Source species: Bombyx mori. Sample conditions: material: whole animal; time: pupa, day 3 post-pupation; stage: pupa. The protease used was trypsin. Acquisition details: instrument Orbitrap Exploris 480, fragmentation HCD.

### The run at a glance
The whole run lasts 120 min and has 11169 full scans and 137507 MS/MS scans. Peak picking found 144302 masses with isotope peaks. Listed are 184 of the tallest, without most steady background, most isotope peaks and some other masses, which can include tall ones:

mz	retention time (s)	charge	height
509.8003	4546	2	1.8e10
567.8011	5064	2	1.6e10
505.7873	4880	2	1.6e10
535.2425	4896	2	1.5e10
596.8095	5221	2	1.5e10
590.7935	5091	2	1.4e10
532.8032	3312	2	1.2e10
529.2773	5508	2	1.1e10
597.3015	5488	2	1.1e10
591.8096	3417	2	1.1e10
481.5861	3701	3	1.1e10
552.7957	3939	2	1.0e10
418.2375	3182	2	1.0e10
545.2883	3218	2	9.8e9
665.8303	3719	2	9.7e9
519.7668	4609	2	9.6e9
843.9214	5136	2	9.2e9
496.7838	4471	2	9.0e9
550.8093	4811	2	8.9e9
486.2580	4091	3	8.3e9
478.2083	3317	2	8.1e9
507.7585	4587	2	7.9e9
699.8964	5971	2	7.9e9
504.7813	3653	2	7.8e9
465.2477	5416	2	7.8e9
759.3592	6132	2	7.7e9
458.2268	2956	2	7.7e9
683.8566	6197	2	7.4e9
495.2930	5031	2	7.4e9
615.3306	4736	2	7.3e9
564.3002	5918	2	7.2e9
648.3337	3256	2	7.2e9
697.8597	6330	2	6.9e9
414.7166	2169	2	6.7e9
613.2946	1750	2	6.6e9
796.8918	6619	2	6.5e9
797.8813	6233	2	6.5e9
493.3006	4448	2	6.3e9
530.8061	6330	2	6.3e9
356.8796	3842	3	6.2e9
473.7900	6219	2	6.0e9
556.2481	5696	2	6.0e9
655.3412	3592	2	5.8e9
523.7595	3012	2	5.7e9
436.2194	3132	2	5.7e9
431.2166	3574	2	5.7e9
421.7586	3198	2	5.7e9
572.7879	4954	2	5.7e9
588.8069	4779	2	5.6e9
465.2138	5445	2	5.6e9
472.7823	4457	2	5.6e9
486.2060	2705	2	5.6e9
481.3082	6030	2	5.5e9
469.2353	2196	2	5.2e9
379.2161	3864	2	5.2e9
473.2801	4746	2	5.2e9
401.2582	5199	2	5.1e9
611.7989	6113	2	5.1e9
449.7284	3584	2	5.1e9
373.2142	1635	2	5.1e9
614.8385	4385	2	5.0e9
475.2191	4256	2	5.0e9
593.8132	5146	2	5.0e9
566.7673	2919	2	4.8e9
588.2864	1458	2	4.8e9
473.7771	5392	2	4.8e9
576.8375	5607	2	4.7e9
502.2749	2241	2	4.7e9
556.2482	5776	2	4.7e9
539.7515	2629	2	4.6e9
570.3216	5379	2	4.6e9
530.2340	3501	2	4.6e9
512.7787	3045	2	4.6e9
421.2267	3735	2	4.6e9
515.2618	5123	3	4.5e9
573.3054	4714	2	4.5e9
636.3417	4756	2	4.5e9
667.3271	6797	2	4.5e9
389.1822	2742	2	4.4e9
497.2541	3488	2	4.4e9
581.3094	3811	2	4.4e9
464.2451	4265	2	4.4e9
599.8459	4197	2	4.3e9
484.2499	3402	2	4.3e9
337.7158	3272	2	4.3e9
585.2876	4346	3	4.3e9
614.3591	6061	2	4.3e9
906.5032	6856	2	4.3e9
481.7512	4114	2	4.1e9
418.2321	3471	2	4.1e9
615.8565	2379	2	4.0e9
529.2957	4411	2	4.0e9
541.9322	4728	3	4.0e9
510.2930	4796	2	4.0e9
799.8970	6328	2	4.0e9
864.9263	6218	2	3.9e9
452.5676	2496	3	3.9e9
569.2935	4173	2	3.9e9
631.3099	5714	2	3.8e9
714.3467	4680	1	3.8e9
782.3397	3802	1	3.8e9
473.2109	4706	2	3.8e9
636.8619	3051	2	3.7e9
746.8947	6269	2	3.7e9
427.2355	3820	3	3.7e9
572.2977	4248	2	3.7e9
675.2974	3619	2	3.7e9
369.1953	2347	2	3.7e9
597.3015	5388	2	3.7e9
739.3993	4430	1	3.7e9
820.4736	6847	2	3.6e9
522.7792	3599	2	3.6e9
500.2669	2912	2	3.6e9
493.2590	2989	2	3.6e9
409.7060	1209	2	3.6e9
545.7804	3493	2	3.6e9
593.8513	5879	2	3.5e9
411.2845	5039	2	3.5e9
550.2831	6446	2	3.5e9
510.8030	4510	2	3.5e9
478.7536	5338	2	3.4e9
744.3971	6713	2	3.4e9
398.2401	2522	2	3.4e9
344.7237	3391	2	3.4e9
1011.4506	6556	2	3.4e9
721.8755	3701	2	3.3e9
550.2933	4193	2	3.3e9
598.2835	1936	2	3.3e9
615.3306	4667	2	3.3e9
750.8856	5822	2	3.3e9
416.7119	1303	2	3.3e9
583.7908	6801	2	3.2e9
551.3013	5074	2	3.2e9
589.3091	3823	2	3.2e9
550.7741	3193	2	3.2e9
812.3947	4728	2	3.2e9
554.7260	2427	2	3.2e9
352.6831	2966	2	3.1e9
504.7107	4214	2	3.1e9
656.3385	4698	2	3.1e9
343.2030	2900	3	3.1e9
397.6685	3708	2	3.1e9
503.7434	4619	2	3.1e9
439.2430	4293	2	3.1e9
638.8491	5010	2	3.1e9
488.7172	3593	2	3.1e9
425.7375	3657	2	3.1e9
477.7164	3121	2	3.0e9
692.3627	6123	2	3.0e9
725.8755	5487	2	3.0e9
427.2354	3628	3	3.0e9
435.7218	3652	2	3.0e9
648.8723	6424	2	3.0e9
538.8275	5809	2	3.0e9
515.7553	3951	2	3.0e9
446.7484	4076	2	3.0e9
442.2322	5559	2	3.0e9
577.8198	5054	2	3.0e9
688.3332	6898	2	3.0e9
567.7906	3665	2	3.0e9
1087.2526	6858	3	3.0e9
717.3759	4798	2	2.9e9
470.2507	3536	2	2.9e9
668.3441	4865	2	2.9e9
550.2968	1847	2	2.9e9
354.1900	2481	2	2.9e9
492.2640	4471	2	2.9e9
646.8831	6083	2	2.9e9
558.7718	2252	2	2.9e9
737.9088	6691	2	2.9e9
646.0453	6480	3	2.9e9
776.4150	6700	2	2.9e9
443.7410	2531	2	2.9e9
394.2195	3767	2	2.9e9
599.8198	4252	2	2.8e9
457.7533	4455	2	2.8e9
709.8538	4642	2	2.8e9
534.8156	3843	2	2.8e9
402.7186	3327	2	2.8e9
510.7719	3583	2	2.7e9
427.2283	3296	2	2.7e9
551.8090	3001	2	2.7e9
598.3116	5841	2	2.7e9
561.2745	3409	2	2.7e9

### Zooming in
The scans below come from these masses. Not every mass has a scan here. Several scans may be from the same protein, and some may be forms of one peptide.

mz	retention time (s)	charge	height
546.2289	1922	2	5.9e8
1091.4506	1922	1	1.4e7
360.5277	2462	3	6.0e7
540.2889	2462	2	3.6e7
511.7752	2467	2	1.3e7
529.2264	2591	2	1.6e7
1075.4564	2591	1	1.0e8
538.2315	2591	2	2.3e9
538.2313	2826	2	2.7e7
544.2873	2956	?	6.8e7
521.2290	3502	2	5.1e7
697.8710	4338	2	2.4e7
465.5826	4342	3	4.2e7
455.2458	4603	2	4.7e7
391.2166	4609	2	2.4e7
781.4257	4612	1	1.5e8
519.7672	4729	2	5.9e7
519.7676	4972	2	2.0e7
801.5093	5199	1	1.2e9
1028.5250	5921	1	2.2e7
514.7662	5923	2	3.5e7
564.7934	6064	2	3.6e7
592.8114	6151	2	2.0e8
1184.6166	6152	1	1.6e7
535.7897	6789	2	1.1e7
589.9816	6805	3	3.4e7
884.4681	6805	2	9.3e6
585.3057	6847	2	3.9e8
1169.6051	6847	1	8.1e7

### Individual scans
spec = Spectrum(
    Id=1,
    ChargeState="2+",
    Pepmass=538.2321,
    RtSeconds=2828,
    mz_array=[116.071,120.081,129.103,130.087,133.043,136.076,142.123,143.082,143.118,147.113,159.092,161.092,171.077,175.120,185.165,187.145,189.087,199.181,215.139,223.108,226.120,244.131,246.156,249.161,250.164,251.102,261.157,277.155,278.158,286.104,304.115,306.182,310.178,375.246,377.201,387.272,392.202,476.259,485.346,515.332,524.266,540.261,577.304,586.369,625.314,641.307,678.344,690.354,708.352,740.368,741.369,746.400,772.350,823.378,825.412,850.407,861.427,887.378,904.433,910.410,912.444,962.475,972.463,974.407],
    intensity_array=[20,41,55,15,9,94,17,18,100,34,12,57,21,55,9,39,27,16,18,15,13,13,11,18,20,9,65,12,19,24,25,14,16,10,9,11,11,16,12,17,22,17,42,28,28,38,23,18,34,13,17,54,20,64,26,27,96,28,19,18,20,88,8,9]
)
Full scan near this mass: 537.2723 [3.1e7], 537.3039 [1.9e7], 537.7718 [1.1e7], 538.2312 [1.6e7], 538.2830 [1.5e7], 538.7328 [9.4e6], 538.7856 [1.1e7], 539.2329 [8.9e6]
Possible sequences:
#1 TSDM(+15.99)TFMAR	70%
#2 TSDMTFM(+15.99)AR	30%
Same sequence; the site is what is uncertain.
From: Sex-specific storage-protein 1 (SP1, P09179)
Marked peaks, taking the likeliest candidate:
823.378,y7-CH4SO
161.092,a2
175.120,y1
120.081,immonium F
708.352,y6-CH4SO
887.378,y7
625.314,y5
189.087,b2
304.115,b3
286.104,b3-H2O
524.266,y4
171.077,b2-H2O
772.350,y6
910.410,y8-CH4SO
246.156,y2
377.201,y3
974.407,y8
Probably mixed in: ITDC(+57.02)AQLVR (2+, m/z 538.28): b2 215.139, y3 387.272, y4 515.332, y5 586.369, y6 746.400, y7 861.427, y8 962.475

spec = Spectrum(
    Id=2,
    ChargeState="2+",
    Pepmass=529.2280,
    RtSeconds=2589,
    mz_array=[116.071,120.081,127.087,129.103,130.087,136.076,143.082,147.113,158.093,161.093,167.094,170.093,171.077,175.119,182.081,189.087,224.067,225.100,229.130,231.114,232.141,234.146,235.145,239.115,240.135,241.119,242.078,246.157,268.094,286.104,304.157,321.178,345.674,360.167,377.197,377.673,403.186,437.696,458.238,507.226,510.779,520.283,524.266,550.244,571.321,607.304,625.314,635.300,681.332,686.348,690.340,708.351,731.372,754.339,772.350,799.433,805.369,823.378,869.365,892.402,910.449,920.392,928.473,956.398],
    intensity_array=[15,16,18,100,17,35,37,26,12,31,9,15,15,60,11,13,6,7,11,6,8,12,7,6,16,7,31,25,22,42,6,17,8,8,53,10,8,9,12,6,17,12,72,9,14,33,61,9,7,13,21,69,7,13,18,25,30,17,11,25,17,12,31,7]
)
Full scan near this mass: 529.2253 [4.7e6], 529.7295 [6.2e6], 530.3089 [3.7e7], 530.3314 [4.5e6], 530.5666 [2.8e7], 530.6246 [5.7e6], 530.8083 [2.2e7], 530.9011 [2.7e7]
Possible sequences:
#1 TSD(-18.01)M(+15.99)TFMAR	80%
#2 TSDM(+15.99)T(-18.01)FMAR	5%
#3 something else	15%
Same sequence; the site is what is uncertain.
From: Sex-specific storage-protein 1 (SP1, P09179)
Marked peaks, taking the likeliest candidate:
524.266,y4
708.351,y6-CH4SO
625.314,y5
175.119,y1
377.197,y3
286.104,b3
607.304,y5-H2O
161.093,a2
805.369,y7-CH4SO
246.157,y2
892.402,y8-CH4SO
268.094,b3-H2O
772.350,y6
120.081,immonium F
171.077,b2-H2O
754.339,y6-H2O
189.087,b2
158.093,y1-NH3
869.365,y7
229.130,y2-NH3
377.673,y6-H2O++
360.167,y3-NH3
956.398,y8
304.157,y5-H2O++

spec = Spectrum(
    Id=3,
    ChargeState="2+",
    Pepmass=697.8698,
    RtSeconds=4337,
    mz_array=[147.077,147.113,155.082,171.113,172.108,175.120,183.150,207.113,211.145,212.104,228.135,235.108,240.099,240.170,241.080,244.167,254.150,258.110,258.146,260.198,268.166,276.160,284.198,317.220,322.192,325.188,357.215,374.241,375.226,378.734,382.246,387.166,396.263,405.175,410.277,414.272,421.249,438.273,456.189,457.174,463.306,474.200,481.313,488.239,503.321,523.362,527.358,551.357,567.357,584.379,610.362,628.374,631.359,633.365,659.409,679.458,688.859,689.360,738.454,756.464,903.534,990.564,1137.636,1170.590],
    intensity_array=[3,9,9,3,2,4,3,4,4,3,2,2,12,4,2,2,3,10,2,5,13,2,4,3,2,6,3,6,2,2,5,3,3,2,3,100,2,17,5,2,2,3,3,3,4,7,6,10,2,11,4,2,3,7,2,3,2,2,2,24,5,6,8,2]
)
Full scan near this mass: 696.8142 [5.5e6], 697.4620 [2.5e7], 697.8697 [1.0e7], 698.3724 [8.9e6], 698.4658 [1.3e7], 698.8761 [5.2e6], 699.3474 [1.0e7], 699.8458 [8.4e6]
Possible sequences:
#1 EQFSFPGVKVEK	99%
From: Sex-specific storage-protein 1 (SP1, P09179)
Marked peaks:
756.464,y7
240.099,b2-H2O
584.379,y5-H2O
258.110,b2
147.113,y1
1137.636,y10
990.564,y9
382.246,internal PGVK
903.534,y8
503.321,y4
610.362,internal PGVKVE
254.150,internal PGV
387.166,b3-H2O
481.313,internal PGVKV
474.200,b4-H2O
357.215,y3-H2O
375.226,y3
241.080,b2-NH3
689.360,precursor-NH3++
659.409,y6
276.160,y2
258.146,y2-H2O
378.734,y7++
405.175,b3
738.454,y7-H2O

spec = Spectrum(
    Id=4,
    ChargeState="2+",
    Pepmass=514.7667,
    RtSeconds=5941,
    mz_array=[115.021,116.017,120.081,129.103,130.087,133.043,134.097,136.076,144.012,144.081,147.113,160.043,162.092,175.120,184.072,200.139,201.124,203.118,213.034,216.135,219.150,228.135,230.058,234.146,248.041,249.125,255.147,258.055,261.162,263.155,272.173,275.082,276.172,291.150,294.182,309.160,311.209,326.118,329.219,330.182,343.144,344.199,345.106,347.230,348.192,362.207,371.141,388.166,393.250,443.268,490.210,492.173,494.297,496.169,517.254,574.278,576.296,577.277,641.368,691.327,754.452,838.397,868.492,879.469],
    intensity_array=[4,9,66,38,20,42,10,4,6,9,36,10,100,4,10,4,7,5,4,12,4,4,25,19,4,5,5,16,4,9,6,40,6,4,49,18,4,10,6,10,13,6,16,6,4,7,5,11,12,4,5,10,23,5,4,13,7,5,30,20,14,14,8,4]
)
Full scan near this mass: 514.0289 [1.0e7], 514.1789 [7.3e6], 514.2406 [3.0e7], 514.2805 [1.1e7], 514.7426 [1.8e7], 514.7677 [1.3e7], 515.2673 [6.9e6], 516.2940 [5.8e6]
Possible sequences:
#1 C(+57.02)NIFTVFK	99%
From: Sex-specific storage-protein 1 (SP1, P09179)
Marked peaks:
120.081,immonium F
294.182,y2
133.043,a1
275.082,b2
129.103,y1-H2O
147.113,y1
641.368,y5
494.297,y4
130.087,y1-NH3
258.055,b2-NH3
754.452,y6
393.250,y3
388.166,b3
330.182,internal FTV-H2O
868.492,y7
362.207,internal IFT
201.124,internal TV
276.172,y2-H2O
344.199,internal IFT-H2O
371.141,b3-NH3
249.125,internal FT
348.192,internal FTV
261.162,internal IF
228.135,internal NI
200.139,internal NI-CO

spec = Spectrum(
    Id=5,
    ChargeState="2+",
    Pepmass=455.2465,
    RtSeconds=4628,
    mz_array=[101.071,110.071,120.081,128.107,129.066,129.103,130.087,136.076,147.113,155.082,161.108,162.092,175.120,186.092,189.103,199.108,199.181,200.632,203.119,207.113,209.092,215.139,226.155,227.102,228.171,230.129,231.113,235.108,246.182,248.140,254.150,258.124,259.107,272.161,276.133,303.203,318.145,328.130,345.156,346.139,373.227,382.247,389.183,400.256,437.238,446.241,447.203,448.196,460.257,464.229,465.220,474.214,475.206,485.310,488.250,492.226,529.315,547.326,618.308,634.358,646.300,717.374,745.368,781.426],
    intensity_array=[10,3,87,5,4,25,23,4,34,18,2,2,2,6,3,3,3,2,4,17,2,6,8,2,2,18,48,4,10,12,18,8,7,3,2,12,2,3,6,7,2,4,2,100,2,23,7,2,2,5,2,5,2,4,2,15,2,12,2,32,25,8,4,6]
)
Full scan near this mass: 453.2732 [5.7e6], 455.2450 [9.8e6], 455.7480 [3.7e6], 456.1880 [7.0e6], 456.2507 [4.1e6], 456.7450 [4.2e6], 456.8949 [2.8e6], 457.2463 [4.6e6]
Possible sequences:
#1 QFSFPGVK	99%
From: Sex-specific storage-protein 1 (SP1, P09179)
Marked peaks:
400.256,y4
120.081,immonium F
147.113,y1
634.358,y6
129.103,y1-H2O
646.300,b6-H2O
446.241,precursor-H2O++
130.087,y1-NH3
254.150,internal PGV
155.082,internal PG
207.113,internal FS-CO
492.226,b4-H2O
303.203,y3
248.140,a2
547.326,y5
101.071,a1
246.182,y2
258.124,b2-H2O
259.107,b2-NH3
346.139,b3-NH3
345.156,b3-H2O
781.426,y7
745.368,b7-H2O
235.108,internal FS
382.247,y4-H2O
389.183,internal SFPG
276.133,b2
200.632,y4++
228.171,y2-H2O

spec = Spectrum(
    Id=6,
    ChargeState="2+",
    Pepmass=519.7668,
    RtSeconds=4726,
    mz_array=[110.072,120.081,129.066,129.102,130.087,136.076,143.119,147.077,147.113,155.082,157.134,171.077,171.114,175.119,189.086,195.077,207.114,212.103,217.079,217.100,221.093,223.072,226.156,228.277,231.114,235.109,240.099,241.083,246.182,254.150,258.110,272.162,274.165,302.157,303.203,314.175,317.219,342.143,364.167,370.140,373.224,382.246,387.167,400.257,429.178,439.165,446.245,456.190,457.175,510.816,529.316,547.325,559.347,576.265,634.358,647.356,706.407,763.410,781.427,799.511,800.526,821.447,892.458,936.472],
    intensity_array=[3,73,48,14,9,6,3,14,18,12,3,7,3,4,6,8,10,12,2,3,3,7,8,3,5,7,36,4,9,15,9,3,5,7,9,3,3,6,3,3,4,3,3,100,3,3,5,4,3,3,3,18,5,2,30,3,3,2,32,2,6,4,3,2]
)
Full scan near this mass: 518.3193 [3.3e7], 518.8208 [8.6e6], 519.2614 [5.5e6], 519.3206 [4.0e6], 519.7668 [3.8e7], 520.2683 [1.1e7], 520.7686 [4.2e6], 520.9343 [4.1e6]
Compared with scan 5, the neutral mass is about 129.04 Da heavier. Shared peaks include scan 5's y1, y2, y3, y4, y5, y6 and y7.
Possible sequences:
#1 EQFSFPGVK	99%
From: Sex-specific storage-protein 1 (SP1, P09179)
Marked peaks:
400.257,y4
120.081,immonium F
240.099,b2-H2O
781.427,y7
634.358,y6
147.113,y1
547.325,y5
254.150,internal PGV
129.102,y1-H2O
155.082,internal PG
207.114,internal FS-CO
258.110,b2
246.182,y2
303.203,y3
130.087,y1-NH3
235.109,internal FS
446.245,y8-H2O++
274.165,y5++
241.083,b2-NH3
892.458,y8-NH3
387.167,b3-H2O
382.246,y4-H2O
763.410,y7-H2O

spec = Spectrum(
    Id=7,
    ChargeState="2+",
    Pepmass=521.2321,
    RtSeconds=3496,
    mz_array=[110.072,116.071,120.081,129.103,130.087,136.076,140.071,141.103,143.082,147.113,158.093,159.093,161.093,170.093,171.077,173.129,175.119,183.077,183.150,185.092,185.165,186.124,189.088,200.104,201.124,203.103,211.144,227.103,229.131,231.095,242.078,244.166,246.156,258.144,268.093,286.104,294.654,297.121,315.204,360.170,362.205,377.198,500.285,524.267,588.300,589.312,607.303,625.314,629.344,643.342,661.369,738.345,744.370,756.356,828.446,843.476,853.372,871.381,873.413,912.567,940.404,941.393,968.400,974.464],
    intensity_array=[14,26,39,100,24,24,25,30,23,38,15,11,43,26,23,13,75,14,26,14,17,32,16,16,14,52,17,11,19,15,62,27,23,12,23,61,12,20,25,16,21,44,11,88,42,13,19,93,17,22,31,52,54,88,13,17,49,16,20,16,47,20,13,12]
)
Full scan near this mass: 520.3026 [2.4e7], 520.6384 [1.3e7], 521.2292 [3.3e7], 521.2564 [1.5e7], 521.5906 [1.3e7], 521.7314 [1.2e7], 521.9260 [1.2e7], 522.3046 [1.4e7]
Possible sequences:
#1 TSD(-18.01)MTFMAR	85%
#2 something else	15%
From: Sex-specific storage-protein 1 (SP1, P09179)
Marked peaks:
625.314,y5
524.267,y4
756.356,y6
175.119,y1
286.104,b3
738.345,y6-H2O
853.372,y7
940.404,y8
377.198,y3
161.093,a2
120.081,immonium F
246.156,y2
268.093,b3-H2O
171.077,b2-H2O
607.303,y5-H2O
229.131,y2-NH3
189.088,b2
360.170,y3-NH3
158.093,y1-NH3

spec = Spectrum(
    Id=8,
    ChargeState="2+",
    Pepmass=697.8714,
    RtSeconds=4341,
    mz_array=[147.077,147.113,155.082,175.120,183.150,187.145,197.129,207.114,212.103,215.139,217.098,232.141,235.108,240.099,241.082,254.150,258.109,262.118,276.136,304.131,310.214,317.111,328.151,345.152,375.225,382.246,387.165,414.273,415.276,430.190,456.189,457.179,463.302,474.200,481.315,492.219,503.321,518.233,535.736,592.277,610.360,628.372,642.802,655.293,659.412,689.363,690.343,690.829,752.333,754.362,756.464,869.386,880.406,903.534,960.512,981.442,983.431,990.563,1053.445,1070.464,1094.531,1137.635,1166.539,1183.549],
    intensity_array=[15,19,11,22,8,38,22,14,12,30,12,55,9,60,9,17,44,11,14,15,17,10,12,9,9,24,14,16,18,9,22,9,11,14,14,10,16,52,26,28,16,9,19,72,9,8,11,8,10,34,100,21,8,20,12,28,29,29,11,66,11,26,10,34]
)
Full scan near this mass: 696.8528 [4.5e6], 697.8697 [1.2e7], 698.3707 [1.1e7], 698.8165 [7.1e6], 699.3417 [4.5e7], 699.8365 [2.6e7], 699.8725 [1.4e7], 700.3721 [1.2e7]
Same precursor as scan 3 and at about the same time. The peaks in common include scan 3's y1, y3, y4, y6, y7, y8, y9 and y10.
Possible sequences:
#1 EQFSFPGVKVEK	99%
From: Sex-specific storage-protein 1 (SP1, P09179)
Marked peaks:
756.464,y7
240.099,b2-H2O
258.109,b2
990.563,y9
1137.635,y10
382.246,internal PGVK
903.534,y8
147.113,y1
254.150,internal PGV
610.360,internal PGVKVE
503.321,y4
481.315,internal PGVKV
387.165,b3-H2O
474.200,b4-H2O
241.082,b2-NH3
375.225,y3
659.412,y6
689.363,precursor-NH3++

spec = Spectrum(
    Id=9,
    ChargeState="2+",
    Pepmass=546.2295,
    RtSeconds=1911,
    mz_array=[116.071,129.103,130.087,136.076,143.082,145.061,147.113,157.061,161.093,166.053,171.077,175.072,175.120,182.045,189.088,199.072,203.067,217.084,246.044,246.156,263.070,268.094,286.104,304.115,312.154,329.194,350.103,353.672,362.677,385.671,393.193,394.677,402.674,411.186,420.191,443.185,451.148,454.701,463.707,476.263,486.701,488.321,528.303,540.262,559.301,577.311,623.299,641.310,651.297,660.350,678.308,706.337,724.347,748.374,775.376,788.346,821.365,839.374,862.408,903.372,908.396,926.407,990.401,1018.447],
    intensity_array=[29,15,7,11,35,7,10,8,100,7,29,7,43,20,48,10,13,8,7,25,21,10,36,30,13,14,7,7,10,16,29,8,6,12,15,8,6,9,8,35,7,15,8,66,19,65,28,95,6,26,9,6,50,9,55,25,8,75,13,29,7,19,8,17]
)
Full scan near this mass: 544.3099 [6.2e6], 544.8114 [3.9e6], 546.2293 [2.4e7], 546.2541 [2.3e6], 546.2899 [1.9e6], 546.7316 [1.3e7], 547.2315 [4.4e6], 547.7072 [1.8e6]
Against scan 7, the neutral mass is about 49.99 Da heavier. Shared peaks include that scan's b2, y1 and y2. Moved by the same mass: scan 7's y7 to 903.372, y8 to 990.401.
Possible sequences:
#1 TSDM(+15.99)TFM(+15.99)AR	99%
From: Sex-specific storage-protein 1 (SP1, P09179)
Marked peaks:
161.093,a2
641.310,y5
839.374,y7-CH4SO
540.262,y4
577.311,y5-CH4SO
724.347,y6-CH4SO
189.088,b2
175.120,y1
286.104,b3-H2O
476.263,y4-CH4SO
304.115,b3
171.077,b2-H2O
393.193,y3
903.372,y7
623.299,y5-H2O
788.346,y6
246.156,y2
263.070,internal DM(+15.99)
926.407,y8-CH4SO
385.671,y6-H2O++
329.194,y3-CH4SO
312.154,y5-H2O++
203.067,internal SD
362.677,y6-CH4SO++
443.185,y7-H2O++
394.677,y6++
990.401,y8
350.103,internal SDM(+15.99)
175.072,internal SD-CO
486.701,y8-H2O++
451.148,b4

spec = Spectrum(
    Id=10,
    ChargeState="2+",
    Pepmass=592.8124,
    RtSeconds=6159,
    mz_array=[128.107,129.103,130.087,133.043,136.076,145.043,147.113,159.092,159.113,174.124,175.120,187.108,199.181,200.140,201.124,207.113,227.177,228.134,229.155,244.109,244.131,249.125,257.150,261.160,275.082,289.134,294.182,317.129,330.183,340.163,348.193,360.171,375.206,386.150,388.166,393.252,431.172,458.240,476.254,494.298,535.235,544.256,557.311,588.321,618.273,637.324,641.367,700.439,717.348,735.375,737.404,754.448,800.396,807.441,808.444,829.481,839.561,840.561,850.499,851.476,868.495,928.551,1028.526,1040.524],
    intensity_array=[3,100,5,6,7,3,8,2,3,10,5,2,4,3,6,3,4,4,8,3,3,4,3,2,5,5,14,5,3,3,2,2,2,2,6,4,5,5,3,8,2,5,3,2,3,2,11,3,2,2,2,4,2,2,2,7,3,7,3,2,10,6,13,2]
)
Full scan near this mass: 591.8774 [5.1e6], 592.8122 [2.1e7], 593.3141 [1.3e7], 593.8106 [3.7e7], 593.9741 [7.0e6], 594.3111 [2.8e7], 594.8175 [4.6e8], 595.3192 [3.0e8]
Relative to scan 4, the neutral mass is about 156.09 Da heavier. Shared peaks include that scan's y1, y2, y3, y4, y5, y6 and y7. Shifted by that mass: that scan's b2 to 431.172 (b3 here), b3 to 544.256 (b4 here).
Possible sequences:
#1 (+57.02)-VC(+57.02)NIFTVFK	90%
From: Sex-specific storage-protein 1 (SP1, P09179)
Marked peaks:
129.103,a1
294.182,y2
1028.526,y8
641.367,y5
868.495,y7
494.298,y4
147.113,y1
201.124,internal TV
388.166,internal C(+57.02)NI
133.043,immonium C(cam)
431.172,b3
317.129,b2
275.082,internal C(+57.02)N
289.134,a2
130.087,y1-NH3
544.256,b4
228.134,internal NI
393.252,y3
754.448,y6
249.125,internal FT
330.183,internal FTV-H2O
476.254,internal NIFT
200.140,internal NI-CO
375.206,internal NIF
535.235,internal C(+57.02)NIF
851.476,y7-NH3
348.193,internal FTV
261.160,internal IF

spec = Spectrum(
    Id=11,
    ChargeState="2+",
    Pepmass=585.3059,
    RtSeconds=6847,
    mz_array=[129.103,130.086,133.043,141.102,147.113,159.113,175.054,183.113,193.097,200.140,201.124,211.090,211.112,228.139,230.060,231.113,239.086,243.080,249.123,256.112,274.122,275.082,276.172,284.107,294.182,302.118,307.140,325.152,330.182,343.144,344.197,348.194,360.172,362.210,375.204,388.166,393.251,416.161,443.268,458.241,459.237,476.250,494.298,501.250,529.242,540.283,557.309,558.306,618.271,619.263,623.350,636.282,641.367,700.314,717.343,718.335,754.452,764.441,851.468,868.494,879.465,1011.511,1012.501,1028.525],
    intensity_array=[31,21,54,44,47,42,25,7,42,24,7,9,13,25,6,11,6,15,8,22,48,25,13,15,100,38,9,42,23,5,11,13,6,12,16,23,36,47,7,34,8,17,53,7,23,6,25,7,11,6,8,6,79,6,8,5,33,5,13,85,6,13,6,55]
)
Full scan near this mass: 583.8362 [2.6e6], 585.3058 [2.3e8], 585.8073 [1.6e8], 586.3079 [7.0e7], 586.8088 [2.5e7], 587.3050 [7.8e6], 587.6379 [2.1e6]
Compared with scan 10, this peptide measures about 15.01 Da lighter. Recurring here: scan 10's y1, y2, y3, y4, y5, y6, y7 and y8. Shifted by that mass: scan 10's b2 to 302.118, b3 to 416.161, b4 to 529.242.
Possible sequences:
#1 (+42.01)-VC(+57.02)NIFTVFK	90%
From: Sex-specific storage-protein 1 (SP1, P09179)
Marked peaks:
294.182,y2
868.494,y7
641.367,y5
1028.525,y8
133.043,immonium C(cam)
494.298,y4
274.122,a2
416.161,b3
147.113,y1
302.118,b2
393.251,y3
754.452,y6
129.103,y1-H2O
275.082,internal C(+57.02)N
330.182,internal FTV-H2O
388.166,a3
529.242,b4
130.086,y1-NH3
476.250,internal NIFT
375.204,internal NIF
284.107,b2-H2O
276.172,y2-H2O
348.194,internal FTV
851.468,y7-NH3
362.210,internal IFT
344.197,internal IFT-H2O
231.113,internal FT-H2O
249.123,internal FT
623.350,y5-H2O
501.250,a4
183.113,internal TV-H2O
201.124,internal TV

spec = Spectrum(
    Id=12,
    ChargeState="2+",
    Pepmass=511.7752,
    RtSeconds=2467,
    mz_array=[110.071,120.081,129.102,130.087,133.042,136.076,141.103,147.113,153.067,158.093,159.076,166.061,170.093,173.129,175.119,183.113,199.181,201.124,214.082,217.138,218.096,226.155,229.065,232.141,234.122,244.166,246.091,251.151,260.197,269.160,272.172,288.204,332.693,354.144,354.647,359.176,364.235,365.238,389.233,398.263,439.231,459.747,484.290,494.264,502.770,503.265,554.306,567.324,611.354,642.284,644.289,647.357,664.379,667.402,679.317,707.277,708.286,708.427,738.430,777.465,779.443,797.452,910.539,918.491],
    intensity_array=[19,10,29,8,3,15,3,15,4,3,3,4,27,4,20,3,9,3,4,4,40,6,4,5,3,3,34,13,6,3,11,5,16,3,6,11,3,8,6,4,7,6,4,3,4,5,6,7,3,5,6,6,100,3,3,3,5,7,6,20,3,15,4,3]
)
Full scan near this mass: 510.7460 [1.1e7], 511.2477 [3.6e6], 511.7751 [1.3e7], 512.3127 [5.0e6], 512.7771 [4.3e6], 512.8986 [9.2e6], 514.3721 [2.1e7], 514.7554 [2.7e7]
Possible sequences:
#1 NMLPKYTR	99%
From: Sex-specific storage-protein 1 (SP1, P09179)
Marked peaks:
664.379,y5
218.096,a2
246.091,b2
175.119,y1
777.465,y6
332.693,y5++
136.076,immonium Y
359.176,b3
567.324,y4
439.231,y3
647.357,y5-NH3
389.233,y6++
226.155,internal PK
503.265,precursor-NH3++
229.065,b2-NH3
502.770,precursor-H2O++
158.093,y1-NH3

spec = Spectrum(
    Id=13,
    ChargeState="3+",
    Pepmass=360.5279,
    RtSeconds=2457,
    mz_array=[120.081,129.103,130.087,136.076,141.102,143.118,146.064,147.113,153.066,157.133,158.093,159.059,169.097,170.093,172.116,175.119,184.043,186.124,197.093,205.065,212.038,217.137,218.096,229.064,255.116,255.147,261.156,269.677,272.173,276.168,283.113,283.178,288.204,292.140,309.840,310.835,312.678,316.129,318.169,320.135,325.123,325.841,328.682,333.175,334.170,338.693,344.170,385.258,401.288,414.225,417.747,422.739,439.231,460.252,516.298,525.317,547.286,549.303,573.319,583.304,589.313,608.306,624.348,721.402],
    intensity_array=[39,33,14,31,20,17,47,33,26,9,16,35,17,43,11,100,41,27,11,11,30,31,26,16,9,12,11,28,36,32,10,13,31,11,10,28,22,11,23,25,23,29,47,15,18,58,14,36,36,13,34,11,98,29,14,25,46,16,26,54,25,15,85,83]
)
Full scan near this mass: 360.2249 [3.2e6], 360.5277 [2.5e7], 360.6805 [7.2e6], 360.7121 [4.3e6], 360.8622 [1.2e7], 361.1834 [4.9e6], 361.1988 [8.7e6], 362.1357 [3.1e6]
Relative to scan 12, the neutral mass is about 57.03 Da heavier. The peaks in common include that scan's y1 and y3. Moved by the same mass, divided by the ion's charge: that scan's y4 to 624.348, y5 to 721.402, y6++ to 417.747.
Possible sequences:
#1 NMLPK(+57.02)YTR	90%
From: Sex-specific storage-protein 1 (SP1, P09179)
Marked peaks:
175.119,y1
439.231,y3
624.348,y4
721.402,y5
547.286,internal PK(+57.02)YT
417.747,y6++
276.168,y2
136.076,immonium Y
218.096,a2
312.678,y4++
158.093,y1-NH3
229.064,b2-NH3

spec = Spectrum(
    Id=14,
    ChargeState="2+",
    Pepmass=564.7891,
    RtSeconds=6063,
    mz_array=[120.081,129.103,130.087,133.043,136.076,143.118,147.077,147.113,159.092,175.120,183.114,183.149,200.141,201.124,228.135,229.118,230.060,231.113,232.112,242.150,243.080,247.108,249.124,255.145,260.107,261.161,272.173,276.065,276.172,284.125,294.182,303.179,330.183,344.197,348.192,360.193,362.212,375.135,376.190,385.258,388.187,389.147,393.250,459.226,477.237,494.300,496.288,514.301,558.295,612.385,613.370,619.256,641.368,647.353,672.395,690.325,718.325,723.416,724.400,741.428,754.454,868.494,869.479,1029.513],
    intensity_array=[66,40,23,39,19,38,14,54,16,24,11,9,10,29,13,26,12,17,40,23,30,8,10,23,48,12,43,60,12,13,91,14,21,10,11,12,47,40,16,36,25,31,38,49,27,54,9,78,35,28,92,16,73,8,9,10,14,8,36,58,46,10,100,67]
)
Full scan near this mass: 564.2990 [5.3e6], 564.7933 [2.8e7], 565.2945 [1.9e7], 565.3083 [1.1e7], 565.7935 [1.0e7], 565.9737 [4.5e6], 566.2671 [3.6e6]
Compared with scan 10, this peptide measures about 56.05 Da lighter. Recurring here: that scan's y1, y2, y3, y4, y5 and y6. Moved by the same mass: scan 10's b3 to 375.135.
Possible sequences:
#1 VC(+57.02)N(+0.98)IFTVFK	90%
From: Sex-specific storage-protein 1 (SP1, P09179)
Marked peaks:
869.479,y7
294.182,y2
641.368,y5
1029.513,y8
120.081,immonium F
494.300,y4
147.113,y1
260.107,b2
754.454,y6
129.103,y1-H2O
375.135,b3
232.112,a2
133.043,immonium C(cam)
393.250,y3
477.237,internal N(+0.98)IFT
130.087,y1-NH3
330.183,internal FTV-H2O
376.190,internal N(+0.98)IF
718.325,b6-H2O
276.172,y2-H2O
348.192,internal FTV

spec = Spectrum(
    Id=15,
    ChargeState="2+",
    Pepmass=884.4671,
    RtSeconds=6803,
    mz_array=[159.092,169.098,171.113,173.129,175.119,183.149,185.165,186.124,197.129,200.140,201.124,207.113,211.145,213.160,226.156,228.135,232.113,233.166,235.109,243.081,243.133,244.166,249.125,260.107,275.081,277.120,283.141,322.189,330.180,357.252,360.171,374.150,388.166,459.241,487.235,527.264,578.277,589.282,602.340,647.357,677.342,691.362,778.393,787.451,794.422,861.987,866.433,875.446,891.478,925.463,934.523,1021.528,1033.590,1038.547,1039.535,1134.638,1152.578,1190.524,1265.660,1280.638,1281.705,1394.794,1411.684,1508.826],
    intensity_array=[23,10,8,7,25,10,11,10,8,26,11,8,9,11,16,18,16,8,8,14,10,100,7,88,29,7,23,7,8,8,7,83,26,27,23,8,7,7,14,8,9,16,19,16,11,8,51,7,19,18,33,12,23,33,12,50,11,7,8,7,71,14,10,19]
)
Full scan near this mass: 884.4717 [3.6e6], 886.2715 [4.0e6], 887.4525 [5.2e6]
Possible sequences:
#1 VC(+57.02)NIFTVFK(+57.02)NMLPK	90%
From: Sex-specific storage-protein 1 (SP1, P09179)
Marked peaks:
244.166,y2
260.107,b2
374.150,b3
1281.705,y10
1134.638,y9
934.523,y7
275.081,internal C(+57.02)N
459.241,a4
388.166,internal C(+57.02)NI
200.140,internal NI-CO
1033.590,y8
487.235,b4
1508.826,y12
228.135,internal NI
787.451,y6
226.156,y2-H2O
232.113,a2
1394.794,y11
602.340,y5
201.124,internal TV
1411.684,b11
183.149,internal LP-CO
211.145,internal LP
357.252,y3
1280.638,b10
578.277,internal FK(+57.02)NM
173.129,internal TV-CO
249.125,internal FT

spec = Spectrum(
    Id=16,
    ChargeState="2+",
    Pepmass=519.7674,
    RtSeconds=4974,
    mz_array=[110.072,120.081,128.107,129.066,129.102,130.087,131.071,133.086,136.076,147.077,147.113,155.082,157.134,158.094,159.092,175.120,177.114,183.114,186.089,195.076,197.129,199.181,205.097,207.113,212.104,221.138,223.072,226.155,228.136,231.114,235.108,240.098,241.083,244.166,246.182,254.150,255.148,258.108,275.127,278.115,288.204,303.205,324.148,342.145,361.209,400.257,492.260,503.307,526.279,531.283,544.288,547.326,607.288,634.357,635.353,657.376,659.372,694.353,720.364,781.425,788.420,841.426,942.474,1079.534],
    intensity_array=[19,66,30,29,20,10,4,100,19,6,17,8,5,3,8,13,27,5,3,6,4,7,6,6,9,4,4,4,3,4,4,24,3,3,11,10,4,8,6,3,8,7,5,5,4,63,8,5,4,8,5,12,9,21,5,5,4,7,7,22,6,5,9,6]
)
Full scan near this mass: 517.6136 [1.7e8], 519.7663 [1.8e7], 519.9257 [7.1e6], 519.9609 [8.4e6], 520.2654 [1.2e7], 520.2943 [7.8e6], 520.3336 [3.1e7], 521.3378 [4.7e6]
The same precursor as scan 6, but 4 min later. The peaks in common include scan 6's b2, y1, y2, y3, y4, y5, y6 and y7.
Possible sequences:
#1 EQFSFPGVK	99%
From: Sex-specific storage-protein 1 (SP1, P09179)
Marked peaks:
120.081,immonium F
400.257,y4
240.098,b2-H2O
781.425,y7
634.357,y6
129.102,y1-H2O
147.113,y1
547.326,y5
246.182,y2
254.150,internal PGV
130.087,y1-NH3
258.108,b2
303.205,y3
241.083,b2-NH3
Probably mixed in: KWQTLIEANIDVK (3+, m/z 519.96): y3 361.209, b4 544.288, b5 657.376, y6 659.372, y7 788.420

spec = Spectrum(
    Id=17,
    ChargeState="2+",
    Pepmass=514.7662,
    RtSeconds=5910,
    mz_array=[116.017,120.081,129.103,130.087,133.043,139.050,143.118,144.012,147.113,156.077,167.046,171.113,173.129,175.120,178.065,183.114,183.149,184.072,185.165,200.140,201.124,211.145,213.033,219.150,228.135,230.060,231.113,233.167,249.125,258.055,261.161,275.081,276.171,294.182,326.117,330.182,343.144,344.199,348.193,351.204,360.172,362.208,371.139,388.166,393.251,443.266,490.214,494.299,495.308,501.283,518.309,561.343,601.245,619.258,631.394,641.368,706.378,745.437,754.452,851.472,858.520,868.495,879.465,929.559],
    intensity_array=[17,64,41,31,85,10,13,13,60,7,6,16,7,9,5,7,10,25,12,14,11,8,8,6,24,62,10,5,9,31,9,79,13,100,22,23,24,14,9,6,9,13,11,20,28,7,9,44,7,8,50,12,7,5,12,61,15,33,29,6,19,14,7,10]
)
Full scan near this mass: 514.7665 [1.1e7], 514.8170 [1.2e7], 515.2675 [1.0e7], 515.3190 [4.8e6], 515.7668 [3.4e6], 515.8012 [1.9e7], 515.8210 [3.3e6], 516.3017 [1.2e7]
The same precursor as scan 4. Recurring here: that scan's b3, y1, y2, y3, y4, y5, y6 and y7.
Possible sequences:
#1 C(+57.02)NIFTVFK	99%
From: Sex-specific storage-protein 1 (SP1, P09179)
Marked peaks:
294.182,y2
133.043,a1
275.081,b2
120.081,immonium F
641.368,y5
147.113,y1
494.299,y4
129.103,y1-H2O
130.087,y1-NH3
258.055,b2-NH3
754.452,y6
393.251,y3
228.135,internal NI
330.182,internal FTV-H2O
388.166,b3
868.495,y7
200.140,internal NI-CO
344.199,internal IFT-H2O
276.171,y2-H2O
362.208,internal IFT
201.124,internal TV
371.139,b3-NH3
231.113,internal FT-H2O
249.125,internal FT
261.161,internal IF
360.172,a3
348.193,internal FTV
173.129,internal TV-CO
183.114,internal TV-H2O
851.472,y7-NH3
233.167,internal IF-CO
619.258,b5-NH3

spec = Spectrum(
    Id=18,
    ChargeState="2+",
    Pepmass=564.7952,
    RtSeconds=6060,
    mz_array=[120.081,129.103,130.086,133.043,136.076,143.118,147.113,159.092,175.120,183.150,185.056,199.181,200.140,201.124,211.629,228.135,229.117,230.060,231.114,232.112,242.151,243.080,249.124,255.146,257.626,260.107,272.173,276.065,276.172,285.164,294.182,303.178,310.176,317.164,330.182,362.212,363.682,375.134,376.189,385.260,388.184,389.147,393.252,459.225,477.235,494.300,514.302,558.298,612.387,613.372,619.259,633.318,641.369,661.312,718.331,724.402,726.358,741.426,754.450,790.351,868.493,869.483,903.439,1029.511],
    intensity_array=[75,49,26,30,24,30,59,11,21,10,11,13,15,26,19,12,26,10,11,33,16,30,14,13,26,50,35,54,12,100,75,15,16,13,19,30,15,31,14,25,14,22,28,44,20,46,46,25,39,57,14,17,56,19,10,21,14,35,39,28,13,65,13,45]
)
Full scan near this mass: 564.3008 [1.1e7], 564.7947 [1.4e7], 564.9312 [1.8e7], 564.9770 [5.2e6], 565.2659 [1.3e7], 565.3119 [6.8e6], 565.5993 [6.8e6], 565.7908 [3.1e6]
The same precursor as scan 14 and at about the same time. Recurring here: scan 14's y1, y2, y3, y4, y5, y6, y7 and y8.
Possible sequences:
#1 VC(+57.02)N(+0.98)IFTVFK	99%
From: Sex-specific storage-protein 1 (SP1, P09179)
Marked peaks:
294.182,y2
120.081,immonium F
869.483,y7
147.113,y1
641.369,y5
260.107,b2
129.103,y1-H2O
494.300,y4
1029.511,y8
754.450,y6
232.112,a2
375.134,b3
133.043,immonium C(cam)
362.212,internal IFT
393.252,y3
130.086,y1-NH3
389.147,internal C(+57.02)N(+0.98)I
477.235,internal N(+0.98)IFT
376.189,internal N(+0.98)IF
276.172,y2-H2O
718.331,b6-H2O

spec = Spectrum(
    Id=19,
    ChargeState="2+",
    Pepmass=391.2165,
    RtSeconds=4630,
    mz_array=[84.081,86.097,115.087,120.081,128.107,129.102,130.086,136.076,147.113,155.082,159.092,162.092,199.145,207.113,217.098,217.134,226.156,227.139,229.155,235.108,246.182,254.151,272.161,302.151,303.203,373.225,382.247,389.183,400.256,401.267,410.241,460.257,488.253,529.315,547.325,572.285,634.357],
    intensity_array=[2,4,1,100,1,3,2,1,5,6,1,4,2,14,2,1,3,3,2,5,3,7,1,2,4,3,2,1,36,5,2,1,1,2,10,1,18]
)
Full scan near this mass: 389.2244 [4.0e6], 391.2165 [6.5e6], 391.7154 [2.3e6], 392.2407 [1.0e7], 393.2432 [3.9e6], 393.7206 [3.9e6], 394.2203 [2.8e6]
Against scan 5, this peptide measures about 128.06 Da lighter. The peaks in common include that scan's y1, y2, y3, y4, y5 and y6.
Possible sequences:
#1 FSFPGVK	99%
From: Sex-specific storage-protein 1 (SP1, P09179)
Marked peaks:
120.081,immonium F
400.256,y4
634.357,y6
207.113,a2
547.325,y5
254.151,internal PGV
155.082,internal PG
235.108,b2
147.113,y1
303.203,y3
129.102,y1-H2O
246.182,y2
229.155,y2-NH3
130.086,y1-NH3
382.247,y4-H2O
302.151,internal FPG
217.098,b2-H2O
84.081,immonium K-NH3
389.183,internal SFPG

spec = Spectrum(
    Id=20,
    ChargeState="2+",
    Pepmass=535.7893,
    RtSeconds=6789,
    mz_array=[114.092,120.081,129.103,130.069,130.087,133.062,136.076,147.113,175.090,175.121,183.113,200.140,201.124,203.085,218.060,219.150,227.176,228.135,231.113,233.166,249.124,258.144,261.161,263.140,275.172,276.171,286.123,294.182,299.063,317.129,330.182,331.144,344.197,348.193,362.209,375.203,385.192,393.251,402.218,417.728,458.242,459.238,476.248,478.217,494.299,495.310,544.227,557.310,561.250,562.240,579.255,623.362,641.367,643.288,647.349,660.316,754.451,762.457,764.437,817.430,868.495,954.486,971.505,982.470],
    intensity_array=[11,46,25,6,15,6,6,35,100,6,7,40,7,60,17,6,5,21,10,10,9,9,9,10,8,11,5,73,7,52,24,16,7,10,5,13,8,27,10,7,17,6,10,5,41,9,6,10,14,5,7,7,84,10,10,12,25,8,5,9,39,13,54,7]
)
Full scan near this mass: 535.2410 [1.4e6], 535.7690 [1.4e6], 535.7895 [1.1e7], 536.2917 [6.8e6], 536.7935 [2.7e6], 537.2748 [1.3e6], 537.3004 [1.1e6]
Compared with scan 10, the neutral mass is about 114.05 Da lighter. The peaks in common include scan 10's y1, y2, y3, y4, y5, y6 and y7. Shifted by that mass: scan 10's b2 to 203.085, b3 to 317.129.
Possible sequences:
#1 VCNIFTVFK	99%
From: Sex-specific storage-protein 1 (SP1, P09179)
Marked peaks:
175.090,a2
641.367,y5
294.182,y2
203.085,b2
971.505,y8
317.129,b3
120.081,immonium F
494.299,y4
200.140,internal NI-CO
868.495,y7
147.113,y1
393.251,y3
754.451,y6
129.103,y1-H2O
330.182,internal FTV-H2O
228.135,internal NI
218.060,internal CN
331.144,internal CNI
130.087,y1-NH3
954.486,y8-NH3
375.203,internal NIF
660.316,b6-H2O
276.171,y2-H2O
233.166,internal IF-CO
231.113,internal FT-H2O
348.193,internal FTV
261.161,internal IF
249.124,internal FT
623.362,y5-H2O
183.113,internal TV-H2O
201.124,internal TV
344.197,internal IFT-H2O
362.209,internal IFT
478.217,internal CNIF

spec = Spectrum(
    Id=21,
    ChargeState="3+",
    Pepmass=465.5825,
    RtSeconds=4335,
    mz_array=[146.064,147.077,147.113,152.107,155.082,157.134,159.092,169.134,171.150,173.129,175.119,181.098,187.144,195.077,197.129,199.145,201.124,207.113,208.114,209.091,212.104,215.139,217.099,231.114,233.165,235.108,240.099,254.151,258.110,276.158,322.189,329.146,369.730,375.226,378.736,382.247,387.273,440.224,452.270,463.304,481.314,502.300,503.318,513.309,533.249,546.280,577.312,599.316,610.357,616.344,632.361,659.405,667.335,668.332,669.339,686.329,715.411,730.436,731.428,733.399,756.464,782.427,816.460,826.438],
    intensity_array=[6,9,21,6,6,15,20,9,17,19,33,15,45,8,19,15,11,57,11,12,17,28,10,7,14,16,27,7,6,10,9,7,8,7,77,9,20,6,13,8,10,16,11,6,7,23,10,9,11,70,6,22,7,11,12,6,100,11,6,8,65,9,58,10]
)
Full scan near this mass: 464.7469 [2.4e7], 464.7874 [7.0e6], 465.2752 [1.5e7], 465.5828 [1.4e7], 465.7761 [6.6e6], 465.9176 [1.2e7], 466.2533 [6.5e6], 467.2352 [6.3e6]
Same neutral mass as scan 3, in a different charge state and at about the same time. Shared peaks include scan 3's b2, y1, y2, y3, y4, y6, y7 and y7++.
Possible sequences:
#1 EQFSFPGVKVEK	99%
From: Sex-specific storage-protein 1 (SP1, P09179)
Marked peaks:
378.736,y7++
756.464,y7
240.099,b2-H2O
659.405,y6
147.113,y1
452.270,y8++
610.357,internal PGVKVE
503.318,y4
276.158,y2
481.314,internal PGVKV
382.247,internal PGVK
369.730,y7-H2O++
254.151,internal PGV
375.226,y3
258.110,b2

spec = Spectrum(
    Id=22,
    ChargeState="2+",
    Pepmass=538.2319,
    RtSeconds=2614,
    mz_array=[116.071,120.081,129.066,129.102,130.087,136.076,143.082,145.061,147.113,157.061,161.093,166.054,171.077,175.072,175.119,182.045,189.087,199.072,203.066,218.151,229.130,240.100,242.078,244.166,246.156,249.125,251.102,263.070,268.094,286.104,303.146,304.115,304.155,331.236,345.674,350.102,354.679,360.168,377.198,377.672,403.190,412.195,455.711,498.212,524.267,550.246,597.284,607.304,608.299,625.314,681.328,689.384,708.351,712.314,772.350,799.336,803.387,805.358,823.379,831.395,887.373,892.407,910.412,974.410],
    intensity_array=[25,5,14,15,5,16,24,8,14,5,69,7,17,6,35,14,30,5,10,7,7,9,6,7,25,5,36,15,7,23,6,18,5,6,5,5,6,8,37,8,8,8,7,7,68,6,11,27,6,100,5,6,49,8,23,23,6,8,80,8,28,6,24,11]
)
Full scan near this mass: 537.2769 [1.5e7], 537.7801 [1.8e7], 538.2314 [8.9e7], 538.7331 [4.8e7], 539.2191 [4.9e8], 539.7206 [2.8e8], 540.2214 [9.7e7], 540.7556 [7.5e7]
Against scan 9, this peptide measures about 16.00 Da lighter. The peaks in common include that scan's b2, b3, y1 and y2. Moved by the same mass: scan 9's y3 to 377.198, y4 to 524.267, y5 to 625.314, y6 to 772.350, y7 to 887.373.
Possible sequences:
#1 TSDM(+15.99)TFMAR	99%
From: Sex-specific storage-protein 1 (SP1, P09179)
Marked peaks:
625.314,y5
823.379,y7-CH4SO
161.093,a2
524.267,y4
708.351,y6-CH4SO
377.198,y3
175.119,y1
189.087,b2
887.373,y7
607.304,y5-H2O
246.156,y2
910.412,y8-CH4SO
772.350,y6
286.104,b3-H2O
304.115,b3
171.077,b2-H2O
263.070,internal DM(+15.99)
974.410,y8
203.066,internal SD
377.672,y6-H2O++
360.168,y3-NH3
229.130,y2-NH3
175.072,internal SD-CO
350.102,internal SDM(+15.99)
249.125,internal TF
120.081,immonium F
304.155,y5-H2O++

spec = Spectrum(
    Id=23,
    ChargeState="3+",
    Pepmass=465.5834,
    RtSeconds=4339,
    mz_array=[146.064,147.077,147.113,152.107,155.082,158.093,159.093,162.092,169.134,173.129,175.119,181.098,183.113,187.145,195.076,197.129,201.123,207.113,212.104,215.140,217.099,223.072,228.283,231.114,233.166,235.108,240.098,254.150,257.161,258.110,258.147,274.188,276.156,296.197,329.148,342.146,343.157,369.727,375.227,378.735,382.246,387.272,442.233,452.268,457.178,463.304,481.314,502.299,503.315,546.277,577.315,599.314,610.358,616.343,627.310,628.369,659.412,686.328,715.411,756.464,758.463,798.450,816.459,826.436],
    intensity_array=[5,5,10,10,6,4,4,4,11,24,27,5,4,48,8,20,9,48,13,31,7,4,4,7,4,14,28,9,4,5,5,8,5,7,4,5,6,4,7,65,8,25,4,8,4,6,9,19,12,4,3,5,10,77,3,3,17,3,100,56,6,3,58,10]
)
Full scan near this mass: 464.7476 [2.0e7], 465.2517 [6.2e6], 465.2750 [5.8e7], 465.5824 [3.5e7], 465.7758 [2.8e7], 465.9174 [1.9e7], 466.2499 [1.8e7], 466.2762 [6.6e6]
The same neutral mass as scan 8, at another charge and at about the same time. The peaks in common include that scan's b2, y1, y3, y4, y6 and y7.
Possible sequences:
#1 EQFSFPGVKVEK	99%
From: Sex-specific storage-protein 1 (SP1, P09179)
Marked peaks:
378.735,y7++
756.464,y7
240.098,b2-H2O
659.412,y6
503.315,y4
610.358,internal PGVKVE
147.113,y1
254.150,internal PGV
481.314,internal PGVKV
382.246,internal PGVK
452.268,y8++
375.227,y3
276.156,y2
258.110,b2
258.147,y2-H2O
369.727,y7-H2O++

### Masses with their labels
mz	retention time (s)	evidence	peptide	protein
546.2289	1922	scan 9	TSDM(+15.99)TFM(+15.99)AR	SP1
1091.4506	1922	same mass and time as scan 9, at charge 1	TSDM(+15.99)TFM(+15.99)AR	SP1
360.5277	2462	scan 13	NMLPK(+57.02)YTR	SP1
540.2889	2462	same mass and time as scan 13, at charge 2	NMLPK(+57.02)YTR	SP1
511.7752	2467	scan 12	NMLPKYTR	SP1
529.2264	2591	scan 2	TSD(-18.01)M(+15.99)TFMAR (site uncertain)	SP1
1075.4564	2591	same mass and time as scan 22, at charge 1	TSDM(+15.99)TFMAR	SP1
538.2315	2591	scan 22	TSDM(+15.99)TFMAR	SP1
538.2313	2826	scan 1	TSDM(+15.99)TFMAR (site uncertain)	SP1
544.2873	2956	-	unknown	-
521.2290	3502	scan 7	TSD(-18.01)MTFMAR	SP1
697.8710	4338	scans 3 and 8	EQFSFPGVKVEK	SP1
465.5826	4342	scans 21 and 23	EQFSFPGVKVEK	SP1
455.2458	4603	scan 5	QFSFPGVK	SP1
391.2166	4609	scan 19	FSFPGVK	SP1
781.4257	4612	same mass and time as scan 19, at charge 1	FSFPGVK	SP1
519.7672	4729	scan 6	EQFSFPGVK	SP1
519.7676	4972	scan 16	EQFSFPGVK	SP1
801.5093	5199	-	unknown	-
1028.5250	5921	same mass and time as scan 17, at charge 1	C(+57.02)NIFTVFK	SP1
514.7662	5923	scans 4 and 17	C(+57.02)NIFTVFK	SP1
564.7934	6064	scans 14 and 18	VC(+57.02)N(+0.98)IFTVFK	SP1
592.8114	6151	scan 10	(+57.02)-VC(+57.02)NIFTVFK	SP1
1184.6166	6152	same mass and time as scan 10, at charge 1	(+57.02)-VC(+57.02)NIFTVFK	SP1
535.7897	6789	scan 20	VCNIFTVFK	SP1
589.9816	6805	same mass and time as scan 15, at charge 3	VC(+57.02)NIFTVFK(+57.02)NMLPK	SP1
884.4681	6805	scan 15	VC(+57.02)NIFTVFK(+57.02)NMLPK	SP1
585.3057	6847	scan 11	(+42.01)-VC(+57.02)NIFTVFK	SP1
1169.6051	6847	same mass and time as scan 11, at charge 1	(+42.01)-VC(+57.02)NIFTVFK	SP1

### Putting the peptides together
- Scans 1, 2, 3, 4, 5, 6, 7, 8, 9, 10, 11, 12, 13, 14, 15, 16, 17, 18, 19, 20, 21, 22 and 23: 9 peptides of Sex-specific storage-protein 1 (SP1, P09179). These scans cover residues 436-464 and 496-504 of its 747 residues.